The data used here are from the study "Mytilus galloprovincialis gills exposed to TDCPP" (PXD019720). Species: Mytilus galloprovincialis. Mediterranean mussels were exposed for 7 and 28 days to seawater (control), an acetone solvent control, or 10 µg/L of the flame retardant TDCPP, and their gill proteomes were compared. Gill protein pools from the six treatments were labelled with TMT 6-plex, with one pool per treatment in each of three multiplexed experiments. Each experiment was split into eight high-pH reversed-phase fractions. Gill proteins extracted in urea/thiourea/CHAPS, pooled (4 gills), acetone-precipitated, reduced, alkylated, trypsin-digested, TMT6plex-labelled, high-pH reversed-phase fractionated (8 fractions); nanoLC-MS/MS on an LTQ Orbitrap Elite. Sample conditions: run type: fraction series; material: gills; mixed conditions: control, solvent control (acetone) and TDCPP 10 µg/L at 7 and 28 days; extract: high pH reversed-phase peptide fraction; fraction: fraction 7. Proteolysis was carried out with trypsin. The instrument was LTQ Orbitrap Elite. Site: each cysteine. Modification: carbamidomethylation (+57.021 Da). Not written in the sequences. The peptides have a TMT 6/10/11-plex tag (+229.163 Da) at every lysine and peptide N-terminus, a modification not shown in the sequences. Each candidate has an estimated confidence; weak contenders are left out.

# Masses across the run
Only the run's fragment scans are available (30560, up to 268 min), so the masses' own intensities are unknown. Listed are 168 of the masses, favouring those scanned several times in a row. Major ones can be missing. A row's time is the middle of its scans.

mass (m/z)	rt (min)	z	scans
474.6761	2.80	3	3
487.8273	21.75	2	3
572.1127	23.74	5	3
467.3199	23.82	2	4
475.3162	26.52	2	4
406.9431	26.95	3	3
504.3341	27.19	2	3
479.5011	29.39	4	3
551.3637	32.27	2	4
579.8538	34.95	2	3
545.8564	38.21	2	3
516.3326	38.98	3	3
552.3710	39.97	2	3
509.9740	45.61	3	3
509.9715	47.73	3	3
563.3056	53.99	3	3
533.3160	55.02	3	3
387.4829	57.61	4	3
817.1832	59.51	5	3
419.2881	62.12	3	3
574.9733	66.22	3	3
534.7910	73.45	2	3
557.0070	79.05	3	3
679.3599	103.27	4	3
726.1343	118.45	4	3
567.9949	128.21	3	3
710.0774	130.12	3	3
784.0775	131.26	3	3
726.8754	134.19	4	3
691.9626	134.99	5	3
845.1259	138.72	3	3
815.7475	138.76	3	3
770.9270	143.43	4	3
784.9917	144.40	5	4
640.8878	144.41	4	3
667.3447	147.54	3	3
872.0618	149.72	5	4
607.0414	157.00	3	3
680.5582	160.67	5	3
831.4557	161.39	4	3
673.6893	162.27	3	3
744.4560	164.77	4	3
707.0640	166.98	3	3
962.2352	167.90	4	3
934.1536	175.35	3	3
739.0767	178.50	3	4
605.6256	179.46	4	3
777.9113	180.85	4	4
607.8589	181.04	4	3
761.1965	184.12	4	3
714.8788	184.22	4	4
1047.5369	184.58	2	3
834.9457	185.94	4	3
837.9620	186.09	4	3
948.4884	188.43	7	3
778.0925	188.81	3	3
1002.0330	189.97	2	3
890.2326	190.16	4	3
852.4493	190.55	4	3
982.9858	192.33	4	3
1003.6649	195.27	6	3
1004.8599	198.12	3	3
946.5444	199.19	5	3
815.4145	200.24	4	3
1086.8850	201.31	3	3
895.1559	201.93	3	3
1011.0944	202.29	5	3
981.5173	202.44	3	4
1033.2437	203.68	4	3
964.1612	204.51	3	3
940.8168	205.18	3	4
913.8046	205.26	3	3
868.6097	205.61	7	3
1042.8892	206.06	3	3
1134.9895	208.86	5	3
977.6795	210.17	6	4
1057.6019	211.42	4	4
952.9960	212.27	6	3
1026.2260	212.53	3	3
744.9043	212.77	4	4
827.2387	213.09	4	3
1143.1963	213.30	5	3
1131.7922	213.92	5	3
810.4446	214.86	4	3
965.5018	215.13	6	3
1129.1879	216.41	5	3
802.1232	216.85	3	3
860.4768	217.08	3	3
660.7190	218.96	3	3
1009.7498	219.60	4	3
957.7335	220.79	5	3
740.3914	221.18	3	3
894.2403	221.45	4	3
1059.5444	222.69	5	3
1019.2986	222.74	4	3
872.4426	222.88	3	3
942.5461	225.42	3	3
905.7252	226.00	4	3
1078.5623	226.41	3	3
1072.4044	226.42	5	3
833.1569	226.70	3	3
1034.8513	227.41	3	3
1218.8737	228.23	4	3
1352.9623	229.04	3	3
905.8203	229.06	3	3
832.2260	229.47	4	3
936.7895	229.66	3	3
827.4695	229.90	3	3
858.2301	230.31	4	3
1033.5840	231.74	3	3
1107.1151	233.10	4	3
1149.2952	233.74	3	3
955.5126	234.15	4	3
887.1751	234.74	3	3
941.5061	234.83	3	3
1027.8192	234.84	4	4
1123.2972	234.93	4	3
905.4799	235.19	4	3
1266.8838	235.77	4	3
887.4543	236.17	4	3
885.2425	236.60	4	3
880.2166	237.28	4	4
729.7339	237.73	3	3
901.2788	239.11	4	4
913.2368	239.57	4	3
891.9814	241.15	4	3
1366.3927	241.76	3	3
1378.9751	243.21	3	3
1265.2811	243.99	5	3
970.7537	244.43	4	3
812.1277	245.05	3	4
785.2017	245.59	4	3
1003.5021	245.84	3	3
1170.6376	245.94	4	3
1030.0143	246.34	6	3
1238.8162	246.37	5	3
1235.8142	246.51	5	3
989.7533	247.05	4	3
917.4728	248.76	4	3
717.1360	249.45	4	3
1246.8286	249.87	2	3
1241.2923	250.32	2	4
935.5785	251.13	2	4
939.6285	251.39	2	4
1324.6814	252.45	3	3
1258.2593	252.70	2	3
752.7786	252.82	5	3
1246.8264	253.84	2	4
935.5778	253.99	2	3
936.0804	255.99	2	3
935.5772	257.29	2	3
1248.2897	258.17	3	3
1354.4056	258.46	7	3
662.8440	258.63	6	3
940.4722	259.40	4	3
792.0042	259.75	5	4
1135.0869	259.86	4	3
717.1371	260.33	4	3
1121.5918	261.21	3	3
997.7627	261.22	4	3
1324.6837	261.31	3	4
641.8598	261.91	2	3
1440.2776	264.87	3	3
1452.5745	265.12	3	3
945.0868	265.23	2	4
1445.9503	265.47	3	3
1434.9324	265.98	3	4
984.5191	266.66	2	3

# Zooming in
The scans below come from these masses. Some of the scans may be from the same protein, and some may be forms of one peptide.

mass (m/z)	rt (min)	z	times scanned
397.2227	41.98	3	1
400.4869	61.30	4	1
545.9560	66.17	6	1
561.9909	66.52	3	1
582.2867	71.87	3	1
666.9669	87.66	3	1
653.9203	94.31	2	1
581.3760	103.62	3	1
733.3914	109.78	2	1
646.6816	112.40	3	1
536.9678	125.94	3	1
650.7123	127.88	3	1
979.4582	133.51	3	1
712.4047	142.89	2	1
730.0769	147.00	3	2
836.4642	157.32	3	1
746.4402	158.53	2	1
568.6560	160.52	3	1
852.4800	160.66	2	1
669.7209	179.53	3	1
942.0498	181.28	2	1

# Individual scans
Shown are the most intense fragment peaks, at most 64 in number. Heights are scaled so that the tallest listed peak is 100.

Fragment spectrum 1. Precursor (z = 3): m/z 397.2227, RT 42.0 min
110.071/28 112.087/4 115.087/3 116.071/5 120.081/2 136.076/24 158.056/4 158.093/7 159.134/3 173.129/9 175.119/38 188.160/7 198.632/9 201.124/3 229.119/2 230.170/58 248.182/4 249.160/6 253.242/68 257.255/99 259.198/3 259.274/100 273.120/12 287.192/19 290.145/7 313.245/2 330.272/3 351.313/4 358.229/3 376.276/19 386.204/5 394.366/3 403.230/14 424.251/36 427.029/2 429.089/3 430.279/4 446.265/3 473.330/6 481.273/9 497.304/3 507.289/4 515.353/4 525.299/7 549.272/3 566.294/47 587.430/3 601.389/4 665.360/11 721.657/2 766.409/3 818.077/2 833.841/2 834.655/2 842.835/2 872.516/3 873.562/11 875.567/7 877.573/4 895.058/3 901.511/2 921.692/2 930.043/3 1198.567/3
Assignments: 175.119 y1; 290.145 y2; 403.230 y3; 566.294 y4; 665.360 y5; 766.409 y6; 287.192 b1; 424.251 b2; 525.299 b3; 158.093 y1-NH3; 273.120 y2-NH3; 386.204 y3-NH3; 549.272 y4-NH3; 507.289 b3-H2O; 259.198 a1; 497.304 a3; 110.071 immonium H; 112.087 immonium R-NH3; 136.076 immonium Y; 230.170 cleaved tag
Putative IDs:
1. GHTVYLDR [confident, 99%]

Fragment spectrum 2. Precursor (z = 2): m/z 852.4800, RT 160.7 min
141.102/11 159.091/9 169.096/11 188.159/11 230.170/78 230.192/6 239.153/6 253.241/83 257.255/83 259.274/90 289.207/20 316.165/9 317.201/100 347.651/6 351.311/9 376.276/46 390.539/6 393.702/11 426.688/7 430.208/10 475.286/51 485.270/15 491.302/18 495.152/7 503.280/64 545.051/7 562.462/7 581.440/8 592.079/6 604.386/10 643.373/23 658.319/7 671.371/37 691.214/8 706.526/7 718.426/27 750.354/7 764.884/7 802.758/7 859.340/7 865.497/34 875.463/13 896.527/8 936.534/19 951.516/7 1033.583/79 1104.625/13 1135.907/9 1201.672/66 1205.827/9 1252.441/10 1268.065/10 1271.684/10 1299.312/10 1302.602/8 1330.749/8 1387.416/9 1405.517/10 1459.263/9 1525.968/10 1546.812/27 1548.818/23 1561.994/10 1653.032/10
Assignments: 376.276 y1; 491.302 y2; 604.386 y3; 718.426 y4; 865.497 y5; 936.534 y6; 1033.583 y7; 1104.625 y8; 1201.672 y9; 317.201 b1; 503.280 b2; 671.371 b4; 485.270 b2-H2O; 289.207 a1; 475.286 a2; 643.373 a4; 141.102 int PA-CO; 169.096 int PA; 316.165 int PAF; 430.208 int PAFN; 658.319 int PAFNLD; 159.091 immonium W; 230.170 cleaved tag
Putative IDs:
1. SWPAPAFNLDK [confident, 99%]

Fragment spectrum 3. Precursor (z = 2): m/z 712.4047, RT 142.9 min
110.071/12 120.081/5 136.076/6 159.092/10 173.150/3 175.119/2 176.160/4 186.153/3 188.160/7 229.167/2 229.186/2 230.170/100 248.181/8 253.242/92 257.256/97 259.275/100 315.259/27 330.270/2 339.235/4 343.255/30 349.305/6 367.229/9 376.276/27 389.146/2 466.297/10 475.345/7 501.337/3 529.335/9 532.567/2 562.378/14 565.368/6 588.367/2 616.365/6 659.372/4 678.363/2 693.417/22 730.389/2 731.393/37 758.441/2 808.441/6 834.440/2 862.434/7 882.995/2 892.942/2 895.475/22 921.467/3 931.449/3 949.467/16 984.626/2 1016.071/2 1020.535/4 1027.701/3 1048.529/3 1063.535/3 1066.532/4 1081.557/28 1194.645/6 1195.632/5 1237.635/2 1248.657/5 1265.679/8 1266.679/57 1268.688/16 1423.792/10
Assignments: 376.276 y1; 475.345 y2; 562.378 y3; 693.417 y4; 808.441 y5; 895.475 y6; 1081.557 y7; 343.255 b1; 529.335 b2; 616.365 b3; 731.393 b4; 862.434 b5; 949.467 b6; 1048.529 b7; 931.449 b6-H2O; 315.259 a1; 501.337 a2; 588.367 a3; 834.440 a5; 921.467 a6; 1020.535 a7; 389.146 int WSD; 159.092 immonium W; 230.170 cleaved tag
Putative IDs:
1. LWSDMSVK [confident, 99%]

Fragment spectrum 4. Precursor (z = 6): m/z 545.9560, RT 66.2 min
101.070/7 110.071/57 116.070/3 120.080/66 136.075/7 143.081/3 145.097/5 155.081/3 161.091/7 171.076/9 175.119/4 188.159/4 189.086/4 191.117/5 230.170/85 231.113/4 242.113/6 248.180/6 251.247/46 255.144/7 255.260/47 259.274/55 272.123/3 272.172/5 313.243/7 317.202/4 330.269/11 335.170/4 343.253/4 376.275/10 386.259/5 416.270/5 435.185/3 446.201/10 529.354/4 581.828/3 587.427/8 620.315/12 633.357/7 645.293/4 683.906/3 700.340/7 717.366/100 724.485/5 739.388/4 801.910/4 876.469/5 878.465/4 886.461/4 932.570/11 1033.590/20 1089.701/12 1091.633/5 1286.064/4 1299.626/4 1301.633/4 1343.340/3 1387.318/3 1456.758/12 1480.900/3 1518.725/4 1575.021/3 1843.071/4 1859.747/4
Assignments: 175.119 y1; 272.172 y2; 620.315 y5; 717.366 y6; 801.910 y11^2; 587.427 b1; 724.485 b2; 1033.590 b5; 255.144 y2-NH3; 700.340 y6-NH3; 435.185 int TAFD; 446.201 int PGYQ; 739.388 int DEHK; 101.070 immonium Q; 110.071 immonium H; 120.080 immonium F; 136.075 immonium Y; 230.170 cleaved tag
Putative IDs:
1. KHHGDQFTSTAFDEHKPGYQPR [fairly confident, 90%]

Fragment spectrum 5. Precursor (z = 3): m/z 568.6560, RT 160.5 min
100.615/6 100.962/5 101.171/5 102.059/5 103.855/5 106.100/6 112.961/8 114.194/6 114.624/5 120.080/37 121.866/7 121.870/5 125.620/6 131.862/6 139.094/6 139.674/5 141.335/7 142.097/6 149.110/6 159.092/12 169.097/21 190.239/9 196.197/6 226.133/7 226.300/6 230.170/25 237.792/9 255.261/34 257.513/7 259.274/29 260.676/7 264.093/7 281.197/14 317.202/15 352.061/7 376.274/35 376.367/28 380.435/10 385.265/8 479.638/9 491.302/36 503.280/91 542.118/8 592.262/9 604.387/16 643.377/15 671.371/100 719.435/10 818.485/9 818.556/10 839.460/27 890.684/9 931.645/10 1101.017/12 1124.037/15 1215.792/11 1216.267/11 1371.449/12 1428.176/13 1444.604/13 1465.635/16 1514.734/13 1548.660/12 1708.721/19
The same neutral mass as scan 2, at another charge and at about the same time. Recurring here: that scan's b1, b2, b4, y1, y2 and y3.
Assignments: 376.274 y1; 491.302 y2; 604.387 y3; 317.202 b1; 503.280 b2; 671.371 b4; 839.460 b6; 643.377 a4; 120.080 immonium F; 159.092 immonium W; 230.170 cleaved tag
Putative IDs:
1. SWPAPAFNLDK [confident, 99%]

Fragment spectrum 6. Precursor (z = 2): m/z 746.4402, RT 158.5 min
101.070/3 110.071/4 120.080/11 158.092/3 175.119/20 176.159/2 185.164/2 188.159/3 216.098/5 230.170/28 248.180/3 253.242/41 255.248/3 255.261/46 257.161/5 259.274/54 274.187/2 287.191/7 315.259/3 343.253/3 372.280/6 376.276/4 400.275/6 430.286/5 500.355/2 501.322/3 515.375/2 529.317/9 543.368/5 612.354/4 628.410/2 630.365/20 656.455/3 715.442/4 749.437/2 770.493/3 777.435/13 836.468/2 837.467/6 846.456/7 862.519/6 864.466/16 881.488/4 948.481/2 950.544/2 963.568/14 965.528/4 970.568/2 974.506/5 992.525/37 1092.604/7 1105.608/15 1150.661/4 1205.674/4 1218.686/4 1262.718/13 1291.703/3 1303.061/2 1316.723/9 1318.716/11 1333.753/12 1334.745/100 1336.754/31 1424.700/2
Assignments: 175.119 y1; 274.187 y2; 500.355 y4; 628.410 y5; 715.442 y6; 862.519 y7; 963.568 y8; 1092.604 y9; 287.191 b1; 400.275 b2; 529.317 b3; 630.365 b4; 777.435 b5; 864.466 b6; 992.525 b7; 1105.608 b8; 1218.686 b9; 158.092 y1-NH3; 257.161 y2-NH3; 612.354 b4-H2O; 846.456 b6-H2O; 974.506 b7-H2O; 372.280 a2; 501.322 a3; 749.437 a5; 836.468 a6; 101.070 immonium Q; 120.080 immonium F; 230.170 cleaved tag
Putative IDs:
1. GLETFSQIIVR [confident, 99%]
Probably mixed in: ISIINEAFK (2+), giving 376.276 y1; 430.286 b2; 543.368 b3; 656.455 b4; 770.493 b5; 837.467 y5; 950.544 y6; 1150.661 y8

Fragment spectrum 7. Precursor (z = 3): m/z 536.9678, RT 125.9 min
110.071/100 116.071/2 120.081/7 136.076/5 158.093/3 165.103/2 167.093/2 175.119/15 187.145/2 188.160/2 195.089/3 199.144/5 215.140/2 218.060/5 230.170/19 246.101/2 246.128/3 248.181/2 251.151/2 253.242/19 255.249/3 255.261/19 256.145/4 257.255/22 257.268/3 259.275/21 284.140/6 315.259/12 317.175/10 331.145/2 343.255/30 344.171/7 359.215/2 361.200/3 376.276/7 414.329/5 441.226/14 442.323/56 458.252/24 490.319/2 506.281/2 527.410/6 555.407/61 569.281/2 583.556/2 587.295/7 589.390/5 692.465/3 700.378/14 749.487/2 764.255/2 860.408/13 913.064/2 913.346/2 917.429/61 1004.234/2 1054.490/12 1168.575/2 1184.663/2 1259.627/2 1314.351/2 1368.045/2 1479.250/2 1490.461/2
Assignments: 175.119 y1; 361.200 y2; 458.252 y3; 587.295 y4; 700.378 y5; 860.408 y6; 917.429 y7; 1054.490 y8; 343.255 b1; 442.323 b2; 555.407 b3; 692.465 b4; 749.487 b5; 158.093 y1-NH3; 344.171 y2-NH3; 441.226 y3-NH3; 569.281 y4-H2O; 315.259 a1; 414.329 a2; 527.410 a3; 167.093 int HG-CO; 195.089 int HG; 218.060 int GC; 251.151 int LH; 256.145 int PW-CO; 284.140 int PW; 331.145 int GCL; 110.071 immonium H; 230.170 cleaved tag
Putative IDs:
1. IVLHGCLEPWR [confident, 99%]

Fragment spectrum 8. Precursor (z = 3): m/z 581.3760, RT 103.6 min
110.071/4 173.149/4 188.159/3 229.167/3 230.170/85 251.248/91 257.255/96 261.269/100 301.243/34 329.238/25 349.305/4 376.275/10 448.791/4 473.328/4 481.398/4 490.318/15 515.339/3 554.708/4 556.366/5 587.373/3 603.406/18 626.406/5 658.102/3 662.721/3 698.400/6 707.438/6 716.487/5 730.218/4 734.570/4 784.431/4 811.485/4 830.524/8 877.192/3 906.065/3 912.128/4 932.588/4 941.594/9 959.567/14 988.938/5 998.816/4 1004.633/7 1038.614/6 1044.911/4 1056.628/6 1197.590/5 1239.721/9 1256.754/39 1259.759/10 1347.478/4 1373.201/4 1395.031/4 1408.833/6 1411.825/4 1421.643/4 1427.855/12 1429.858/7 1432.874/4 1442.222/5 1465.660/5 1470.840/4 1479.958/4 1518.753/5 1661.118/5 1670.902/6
Assignments: 376.275 y1; 490.318 y2; 603.406 y3; 716.487 y4; 830.524 y5; 959.567 y6; 707.438 y8^2; 329.238 b1; 301.243 a1; 230.170 cleaved tag
Putative IDs:
1. VPKENLLNK [confident, 99%]

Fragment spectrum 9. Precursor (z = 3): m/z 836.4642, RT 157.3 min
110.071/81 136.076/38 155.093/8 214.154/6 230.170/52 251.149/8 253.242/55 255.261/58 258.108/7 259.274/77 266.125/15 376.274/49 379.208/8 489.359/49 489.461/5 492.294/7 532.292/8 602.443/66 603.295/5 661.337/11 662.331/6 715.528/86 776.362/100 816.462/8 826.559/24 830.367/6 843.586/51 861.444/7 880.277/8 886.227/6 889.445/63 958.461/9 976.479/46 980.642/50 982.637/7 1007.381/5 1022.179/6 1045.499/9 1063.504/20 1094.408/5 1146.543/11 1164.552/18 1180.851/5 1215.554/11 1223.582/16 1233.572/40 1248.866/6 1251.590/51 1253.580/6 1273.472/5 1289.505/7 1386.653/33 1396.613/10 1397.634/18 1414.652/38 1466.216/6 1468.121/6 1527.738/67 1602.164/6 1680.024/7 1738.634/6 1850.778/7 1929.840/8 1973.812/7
Assignments: 376.274 y1; 489.359 y2; 602.443 y3; 715.528 y4; 843.586 y5; 980.642 y6; 532.292 b3; 661.337 b4; 776.362 b5; 889.445 b6; 976.479 b7; 1063.504 b8; 1164.552 b9; 1251.590 b10; 1414.652 b11; 1527.738 b12; 826.559 y5-NH3; 958.461 b7-H2O; 1045.499 b8-H2O; 1146.543 b9-H2O; 1233.572 b10-H2O; 1397.634 b11-NH3; 1386.653 a11; 251.149 int LH; 266.125 int HQ; 379.208 int LHQ; 492.294 int LHQL; 110.071 immonium H; 136.076 immonium Y; 230.170 cleaved tag
Putative IDs:
1. SQSEDLSSTSYLHQLLLK [confident, 99%]

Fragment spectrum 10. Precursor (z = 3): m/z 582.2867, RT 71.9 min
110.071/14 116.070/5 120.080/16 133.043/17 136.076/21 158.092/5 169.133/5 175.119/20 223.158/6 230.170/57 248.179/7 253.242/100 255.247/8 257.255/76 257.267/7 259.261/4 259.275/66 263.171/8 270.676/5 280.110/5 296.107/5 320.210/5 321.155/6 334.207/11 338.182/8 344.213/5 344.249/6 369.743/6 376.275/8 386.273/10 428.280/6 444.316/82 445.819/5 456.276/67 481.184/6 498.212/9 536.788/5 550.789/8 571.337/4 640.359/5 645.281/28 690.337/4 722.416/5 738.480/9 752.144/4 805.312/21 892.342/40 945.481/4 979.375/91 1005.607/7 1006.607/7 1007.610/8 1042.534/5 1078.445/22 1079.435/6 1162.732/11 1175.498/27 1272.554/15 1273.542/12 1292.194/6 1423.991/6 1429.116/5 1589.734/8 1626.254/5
Assignments: 175.119 y1; 338.182 y2; 498.212 y3; 645.281 y4; 805.312 y5; 892.342 y6; 979.375 y7; 1078.445 y8; 1175.498 y9; 1272.554 y10; 386.273 b1; 334.207 b4^2; 550.789 b8^2; 158.092 y1-NH3; 321.155 y2-NH3; 481.184 y3-NH3; 456.276 b2-NH3; 120.080 immonium F; 133.043 immonium C(cam); 136.076 immonium Y; 230.170 cleaved tag
Putative IDs:
1. RSPPVSSCFCYR [confident, 99%]

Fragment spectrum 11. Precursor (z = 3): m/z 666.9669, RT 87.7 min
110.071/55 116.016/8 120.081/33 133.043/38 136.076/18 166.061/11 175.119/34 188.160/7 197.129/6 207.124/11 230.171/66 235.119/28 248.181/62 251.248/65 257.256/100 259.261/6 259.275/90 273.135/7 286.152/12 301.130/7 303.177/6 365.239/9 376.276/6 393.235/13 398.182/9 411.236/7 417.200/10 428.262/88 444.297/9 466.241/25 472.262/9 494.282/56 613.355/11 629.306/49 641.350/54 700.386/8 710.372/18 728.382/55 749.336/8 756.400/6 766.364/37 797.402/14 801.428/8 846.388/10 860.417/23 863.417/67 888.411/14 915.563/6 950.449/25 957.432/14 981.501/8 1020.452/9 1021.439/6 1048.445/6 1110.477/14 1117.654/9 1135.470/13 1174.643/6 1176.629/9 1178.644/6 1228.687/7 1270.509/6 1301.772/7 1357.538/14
Assignments: 175.119 y1; 303.177 y2; 466.241 y3; 629.306 y4; 766.364 y5; 863.417 y6; 950.449 y7; 1110.477 y8; 1270.509 y9; 1357.538 y10; 393.235 b1; 494.282 b2; 641.350 b3; 728.382 b4; 888.411 b5; 1048.445 b6; 1135.470 b7; 286.152 y2-NH3; 749.336 y5-NH3; 846.388 y6-NH3; 710.372 b4-H2O; 365.239 a1; 613.355 a3; 700.386 a4; 860.417 a5; 1020.452 a6; 207.124 int PH-CO; 235.119 int PH; 273.135 int HY-CO; 301.130 int HY; 398.182 int PHY; 110.071 immonium H; 120.081 immonium F; 133.043 immonium C(cam); 136.076 immonium Y; 230.171 cleaved tag
Putative IDs:
1. YTFSCCSPHYYQR as its M+1 isotope [confident, 99%]

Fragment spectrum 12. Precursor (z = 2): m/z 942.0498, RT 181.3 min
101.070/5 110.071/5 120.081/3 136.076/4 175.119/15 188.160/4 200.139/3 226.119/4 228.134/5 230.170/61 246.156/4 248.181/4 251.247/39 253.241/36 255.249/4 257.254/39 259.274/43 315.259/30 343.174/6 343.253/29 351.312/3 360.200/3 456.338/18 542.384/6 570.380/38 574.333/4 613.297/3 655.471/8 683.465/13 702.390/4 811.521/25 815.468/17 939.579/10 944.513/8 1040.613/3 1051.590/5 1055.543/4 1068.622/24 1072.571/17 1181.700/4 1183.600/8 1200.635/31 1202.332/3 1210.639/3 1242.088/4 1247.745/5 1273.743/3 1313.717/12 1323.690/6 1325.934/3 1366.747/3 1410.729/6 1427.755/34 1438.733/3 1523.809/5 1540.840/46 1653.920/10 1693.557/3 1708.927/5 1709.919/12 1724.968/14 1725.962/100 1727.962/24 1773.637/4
Assignments: 175.119 y1; 246.156 y2; 360.200 y3; 574.333 y5; 702.390 y6; 815.468 y7; 944.513 y8; 1072.571 y9; 1200.635 y10; 1313.717 y11; 1427.755 y12; 1540.840 y13; 343.253 b1; 456.338 b2; 570.380 b3; 683.465 b4; 811.521 b5; 939.579 b6; 1068.622 b7; 1181.700 b8; 343.174 y3-NH3; 1055.543 y9-NH3; 1183.600 y10-NH3; 1410.729 y12-NH3; 1523.809 y13-NH3; 1051.590 b7-NH3; 315.259 a1; 542.384 a3; 655.471 a4; 200.139 int LN-CO; 228.134 int LN; 101.070 immonium Q; 230.170 cleaved tag
Putative IDs:
1. LLNIQQELQTLNAR [confident, 99%]

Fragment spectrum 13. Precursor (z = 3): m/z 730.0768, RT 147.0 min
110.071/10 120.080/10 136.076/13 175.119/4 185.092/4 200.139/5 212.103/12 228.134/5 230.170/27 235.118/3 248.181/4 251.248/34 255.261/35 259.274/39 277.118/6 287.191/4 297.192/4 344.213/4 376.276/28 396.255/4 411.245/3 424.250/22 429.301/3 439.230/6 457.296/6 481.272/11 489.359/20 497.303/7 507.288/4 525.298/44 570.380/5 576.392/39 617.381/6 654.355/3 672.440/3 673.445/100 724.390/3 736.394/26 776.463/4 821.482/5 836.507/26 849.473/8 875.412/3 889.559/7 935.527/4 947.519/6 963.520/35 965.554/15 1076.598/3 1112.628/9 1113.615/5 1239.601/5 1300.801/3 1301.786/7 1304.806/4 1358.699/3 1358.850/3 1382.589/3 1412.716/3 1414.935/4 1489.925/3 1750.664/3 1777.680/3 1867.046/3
Assignments: 376.276 y1; 489.359 y2; 576.392 y3; 673.445 y4; 836.507 y5; 965.554 y6; 1112.628 y7; 287.191 b1; 424.250 b2; 525.298 b3; 736.394 b5; 849.473 b6; 963.520 b7; 1076.598 b8; 507.288 b3-H2O; 396.255 a2; 497.303 a3; 821.482 a6; 935.527 a7; 185.092 int PS; 200.139 int NI-CO; 212.103 int PN; 228.134 int NI; 277.118 int FE; 439.230 int PNIN; 110.071 immonium H; 120.080 immonium F; 136.076 immonium Y; 230.170 cleaved tag
Putative IDs:
1. GHTPNINIFEYPSLK [confident, 99%]

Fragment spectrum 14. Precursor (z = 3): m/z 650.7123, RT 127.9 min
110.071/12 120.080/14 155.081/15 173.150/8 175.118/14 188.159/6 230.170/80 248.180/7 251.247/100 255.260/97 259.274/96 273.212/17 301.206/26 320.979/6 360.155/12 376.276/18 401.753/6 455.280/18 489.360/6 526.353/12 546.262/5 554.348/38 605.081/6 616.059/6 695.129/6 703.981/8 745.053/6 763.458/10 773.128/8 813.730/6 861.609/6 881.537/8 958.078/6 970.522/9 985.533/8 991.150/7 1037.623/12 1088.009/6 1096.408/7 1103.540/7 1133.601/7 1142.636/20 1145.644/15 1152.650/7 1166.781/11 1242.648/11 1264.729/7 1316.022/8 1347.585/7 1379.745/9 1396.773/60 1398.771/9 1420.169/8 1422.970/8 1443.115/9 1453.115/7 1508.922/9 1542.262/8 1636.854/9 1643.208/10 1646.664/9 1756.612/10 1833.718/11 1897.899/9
Assignments: 175.118 y1; 881.537 y5; 1037.623 y7; 1152.650 y8; 1396.773 y10; 301.206 b1; 455.280 b3; 554.348 b4; 970.522 b8; 763.458 y4-NH3; 1379.745 y10-NH3; 273.212 a1; 526.353 a4; 360.155 int PFD; 120.080 immonium F; 230.170 cleaved tag
Putative IDs:
1. APGVPFDGVTTFKR [confident, 99%]

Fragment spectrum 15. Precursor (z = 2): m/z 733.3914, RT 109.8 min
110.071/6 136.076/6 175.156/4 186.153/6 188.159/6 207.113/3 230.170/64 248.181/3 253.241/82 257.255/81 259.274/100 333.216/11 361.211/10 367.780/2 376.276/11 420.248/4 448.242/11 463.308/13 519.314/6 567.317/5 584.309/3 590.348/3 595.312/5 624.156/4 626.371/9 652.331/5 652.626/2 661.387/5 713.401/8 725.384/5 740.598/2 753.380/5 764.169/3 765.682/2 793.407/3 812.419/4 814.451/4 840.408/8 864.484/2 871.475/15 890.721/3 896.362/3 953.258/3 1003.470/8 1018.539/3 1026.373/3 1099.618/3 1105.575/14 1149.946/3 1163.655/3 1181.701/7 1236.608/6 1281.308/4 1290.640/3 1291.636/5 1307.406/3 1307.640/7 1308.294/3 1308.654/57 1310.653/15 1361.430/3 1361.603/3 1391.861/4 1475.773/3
Assignments: 376.276 y1; 463.308 y2; 626.371 y3; 713.401 y4; 814.451 y5; 871.475 y6; 1018.539 y7; 1105.575 y8; 361.211 b1; 448.242 b2; 595.312 b3; 652.331 b4; 753.380 b5; 840.408 b6; 1003.470 b7; 333.216 a1; 420.248 a2; 567.317 a3; 725.384 a5; 812.419 a6; 136.076 immonium Y; 230.170 cleaved tag
Putative IDs:
1. MSFGTSYSK [confident, 99%]

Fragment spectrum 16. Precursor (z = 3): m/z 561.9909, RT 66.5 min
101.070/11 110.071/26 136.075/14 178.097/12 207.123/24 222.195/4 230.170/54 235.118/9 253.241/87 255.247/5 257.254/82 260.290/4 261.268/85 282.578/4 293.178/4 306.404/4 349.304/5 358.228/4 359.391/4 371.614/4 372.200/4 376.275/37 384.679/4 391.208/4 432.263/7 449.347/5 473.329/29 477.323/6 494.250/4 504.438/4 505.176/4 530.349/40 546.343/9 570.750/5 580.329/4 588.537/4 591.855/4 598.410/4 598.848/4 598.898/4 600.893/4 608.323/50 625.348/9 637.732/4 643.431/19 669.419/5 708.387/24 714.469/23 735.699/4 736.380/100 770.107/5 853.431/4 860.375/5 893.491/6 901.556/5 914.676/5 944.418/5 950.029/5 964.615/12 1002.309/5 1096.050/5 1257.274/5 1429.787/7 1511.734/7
Assignments: 376.275 y1; 473.329 y2; 530.349 y3; 643.431 y4; 714.469 y5; 358.228 b1; 608.323 b3; 736.380 b4; 580.329 a3; 708.387 a4; 101.070 immonium Q; 110.071 immonium H; 136.075 immonium Y; 230.170 cleaved tag
Putative IDs:
1. QSYQPHALGPK [confident, 99%]

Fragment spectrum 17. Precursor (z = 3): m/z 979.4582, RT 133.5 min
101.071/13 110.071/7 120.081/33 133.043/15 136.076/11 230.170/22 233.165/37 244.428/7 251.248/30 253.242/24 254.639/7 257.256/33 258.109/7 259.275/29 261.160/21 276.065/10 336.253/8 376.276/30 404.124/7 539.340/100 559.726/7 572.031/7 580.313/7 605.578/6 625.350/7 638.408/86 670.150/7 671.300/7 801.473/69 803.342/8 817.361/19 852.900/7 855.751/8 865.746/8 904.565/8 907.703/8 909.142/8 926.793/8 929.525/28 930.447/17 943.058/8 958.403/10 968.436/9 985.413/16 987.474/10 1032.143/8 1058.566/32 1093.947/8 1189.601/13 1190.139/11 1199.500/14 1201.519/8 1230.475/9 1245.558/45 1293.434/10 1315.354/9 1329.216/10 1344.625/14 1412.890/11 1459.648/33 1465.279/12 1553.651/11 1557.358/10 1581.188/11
Assignments: none made
Putative IDs: unknown

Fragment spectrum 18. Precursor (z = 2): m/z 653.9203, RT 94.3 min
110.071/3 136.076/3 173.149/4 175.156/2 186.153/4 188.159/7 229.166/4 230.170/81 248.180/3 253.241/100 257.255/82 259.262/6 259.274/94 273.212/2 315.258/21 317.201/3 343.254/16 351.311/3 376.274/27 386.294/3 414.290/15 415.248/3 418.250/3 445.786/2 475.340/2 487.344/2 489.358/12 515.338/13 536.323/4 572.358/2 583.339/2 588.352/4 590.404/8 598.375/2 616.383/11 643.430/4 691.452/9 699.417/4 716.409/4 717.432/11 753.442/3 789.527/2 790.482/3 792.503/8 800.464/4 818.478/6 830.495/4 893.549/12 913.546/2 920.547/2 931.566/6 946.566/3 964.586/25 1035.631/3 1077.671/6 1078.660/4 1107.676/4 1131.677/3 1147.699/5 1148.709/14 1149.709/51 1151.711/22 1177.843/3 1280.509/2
Assignments: 376.274 y1; 489.358 y2; 590.404 y3; 691.452 y4; 792.503 y5; 893.549 y6; 964.586 y7; 343.254 b1; 414.290 b2; 515.338 b3; 616.383 b4; 717.432 b5; 818.478 b6; 931.566 b7; 946.566 y7-H2O; 598.375 b4-H2O; 699.417 b5-H2O; 800.464 b6-H2O; 913.546 b7-H2O; 315.258 a1; 386.294 a2; 487.344 a3; 790.482 a6; 230.170 cleaved tag
Putative IDs:
1. IATTTTLK [confident, 99%]

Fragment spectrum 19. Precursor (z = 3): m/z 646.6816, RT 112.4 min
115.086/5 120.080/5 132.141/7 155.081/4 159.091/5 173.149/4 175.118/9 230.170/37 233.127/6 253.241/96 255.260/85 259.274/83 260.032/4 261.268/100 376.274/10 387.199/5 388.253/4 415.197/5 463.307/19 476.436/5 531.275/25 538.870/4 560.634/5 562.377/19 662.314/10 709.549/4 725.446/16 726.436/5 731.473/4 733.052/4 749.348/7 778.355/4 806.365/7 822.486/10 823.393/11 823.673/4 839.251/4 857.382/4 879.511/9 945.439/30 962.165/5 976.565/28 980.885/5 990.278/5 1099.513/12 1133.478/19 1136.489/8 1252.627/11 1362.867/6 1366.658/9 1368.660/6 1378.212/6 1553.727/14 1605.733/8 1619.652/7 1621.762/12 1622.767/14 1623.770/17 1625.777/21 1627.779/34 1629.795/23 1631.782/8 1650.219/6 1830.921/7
Assignments: 376.274 y1; 463.307 y2; 562.377 y3; 725.446 y4; 822.486 y5; 879.511 y6; 976.565 y7; 531.275 b2; 662.314 b3; 749.348 b4; 806.365 b5; 945.439 b6-NH3; 1099.513 b8-NH3; 388.253 a1; 415.197 int PGPY; 159.091 immonium W; 230.170 cleaved tag
Putative IDs:
1. WDMSGRPGPYVSK [confident, 99%]

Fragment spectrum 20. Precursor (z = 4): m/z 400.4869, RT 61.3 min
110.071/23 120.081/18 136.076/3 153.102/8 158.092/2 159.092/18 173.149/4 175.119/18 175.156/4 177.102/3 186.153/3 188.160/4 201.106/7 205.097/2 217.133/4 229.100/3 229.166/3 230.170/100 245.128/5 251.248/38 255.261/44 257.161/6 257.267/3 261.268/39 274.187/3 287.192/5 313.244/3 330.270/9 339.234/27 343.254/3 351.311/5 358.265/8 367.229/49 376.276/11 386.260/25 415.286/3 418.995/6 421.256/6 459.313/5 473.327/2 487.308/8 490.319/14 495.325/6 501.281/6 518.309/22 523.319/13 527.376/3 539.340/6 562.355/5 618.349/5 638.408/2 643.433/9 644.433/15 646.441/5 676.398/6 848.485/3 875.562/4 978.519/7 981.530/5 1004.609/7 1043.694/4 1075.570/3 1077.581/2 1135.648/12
Assignments: 175.119 y1; 274.187 y2; 421.256 y3; 518.309 y4; 875.562 y5; 1004.609 y6; 1135.648 y7; 367.229 b1; 158.092 y1-NH3; 257.161 y2-NH3; 501.281 y4-NH3; 339.234 a1; 618.349 int MEK; 110.071 immonium H; 120.081 immonium F; 230.170 cleaved tag
Putative IDs:
1. HPMEKPFVR [confident, 99%]

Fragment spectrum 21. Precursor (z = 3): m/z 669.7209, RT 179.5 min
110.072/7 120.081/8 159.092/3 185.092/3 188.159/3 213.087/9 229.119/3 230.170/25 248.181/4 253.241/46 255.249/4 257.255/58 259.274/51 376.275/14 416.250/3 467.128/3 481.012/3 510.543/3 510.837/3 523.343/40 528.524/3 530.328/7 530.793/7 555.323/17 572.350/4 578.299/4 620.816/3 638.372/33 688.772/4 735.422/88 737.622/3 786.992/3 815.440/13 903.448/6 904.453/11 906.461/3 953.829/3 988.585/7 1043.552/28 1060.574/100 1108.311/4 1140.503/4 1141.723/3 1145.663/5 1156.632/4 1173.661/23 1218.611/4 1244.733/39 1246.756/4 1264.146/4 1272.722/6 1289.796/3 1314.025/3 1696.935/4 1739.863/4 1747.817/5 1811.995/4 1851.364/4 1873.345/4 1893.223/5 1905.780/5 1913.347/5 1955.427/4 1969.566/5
Assignments: 376.275 y1; 523.343 y2; 638.372 y3; 735.422 y4; 416.250 b1; 572.350 b2; 1060.574 b6; 530.793 b6^2; 1173.661 b7; 1272.722 b8; 555.323 b2-NH3; 815.440 b4-NH3; 1043.552 b6-NH3; 1156.632 b7-NH3; 1145.663 a7; 1244.733 a8; 185.092 int PD-CO; 213.087 int PD; 229.119 int LD; 120.081 immonium F; 159.092 immonium W; 230.170 cleaved tag
Putative IDs:
1. WRPYLDLVPDFK [confident, 99%]

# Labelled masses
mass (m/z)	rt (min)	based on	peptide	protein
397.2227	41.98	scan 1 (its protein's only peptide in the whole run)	GHTVYLDR	Uncharacterized protein (A0A8B6GM70) (rests on one peptide)
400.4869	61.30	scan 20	HPMEKPFVR	Uncharacterized protein (A0A8B6H4Z9)
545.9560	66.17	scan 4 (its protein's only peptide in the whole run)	KHHGDQFTSTAFDEHKPGYQPR	Uncharacterized protein (A0A8B6FB64) (rests on one peptide)
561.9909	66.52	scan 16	QSYQPHALGPK	Uncharacterized protein (A0A8B6H4Z9)
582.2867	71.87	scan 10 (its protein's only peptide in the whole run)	RSPPVSSCFCYR	Uncharacterized protein (A0A8B6EYA9) (rests on one peptide)
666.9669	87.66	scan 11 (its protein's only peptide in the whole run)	YTFSCCSPHYYQR as its M+1 isotope	Uncharacterized protein (A0A8B6GM70) (rests on one peptide)
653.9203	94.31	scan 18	IATTTTLK	Cilia- and flagella-associated protein 44 (A0A8B6HGZ8)
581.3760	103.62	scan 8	VPKENLLNK	Acyl-coenzyme A oxidase (A0A8B6F498)
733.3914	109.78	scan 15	MSFGTSYSK	Beta-hexosaminidase (A0A8B6FAD1)
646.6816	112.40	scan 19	WDMSGRPGPYVSK	Uncharacterized protein (A0A8B6H4Z9)
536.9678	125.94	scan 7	IVLHGCLEPWR	Poly [ADP-ribose] polymerase (A0A8B6DPF3)
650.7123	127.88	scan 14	APGVPFDGVTTFKR	Uncharacterized protein (A0A8B6H4Z9)
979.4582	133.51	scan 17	unknown	-
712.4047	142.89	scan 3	LWSDMSVK	Beta-hexosaminidase (A0A8B6FAD1)
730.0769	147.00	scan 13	GHTPNINIFEYPSLK	Cilia- and flagella-associated protein 44 (A0A8B6HGZ8)
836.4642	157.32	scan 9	SQSEDLSSTSYLHQLLLK	Acyl-coenzyme A oxidase (A0A8B6F498)
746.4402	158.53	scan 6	GLETFSQIIVR	Beta-hexosaminidase (A0A8B6FAD1)
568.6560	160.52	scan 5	SWPAPAFNLDK	Acyl-coenzyme A oxidase (A0A8B6F498)
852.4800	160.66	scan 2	SWPAPAFNLDK	Acyl-coenzyme A oxidase (A0A8B6F498)
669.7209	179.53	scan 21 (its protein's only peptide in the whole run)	WRPYLDLVPDFK	N-lysine methyltransferase SETD6 (A0A8B6BUQ5) (rests on one peptide)
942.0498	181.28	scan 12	LLNIQQELQTLNAR	Pericentriolar material 1 protein (A0A8B6DK06)

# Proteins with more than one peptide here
- Scans 1 and 11: 2 peptides of Uncharacterized protein (MGAL_10B025309, A0A8B6GM70). These scans cover residues 64-71 and 159-171 of its 231 residues.
- Scans 2, 5, 8 and 9: 3 peptides of Acyl-coenzyme A oxidase (MGAL_10B014494, A0A8B6F498). These scans cover residues 53-63, 292-300 and 491-508 of its 655 residues.
- Scans 3, 6 and 15: 3 peptides of Beta-hexosaminidase (MGAL_10B046843, A0A8B6FAD1). These scans cover residues 157-167, 360-368 and 499-506 of its 545 residues.
- Scans 13 and 18: 2 peptides of Cilia- and flagella-associated protein 44 (MGAL_10B009366, A0A8B6HGZ8). These scans cover residues 120-134 and 1019-1026 of its 1758 residues.
- Scans 14, 16, 19 and 20: 4 peptides of Uncharacterized protein (MGAL_10B021404, A0A8B6H4Z9). These scans cover residues 75-83, 141-153, 205-215 and 225-238 of its 449 residues.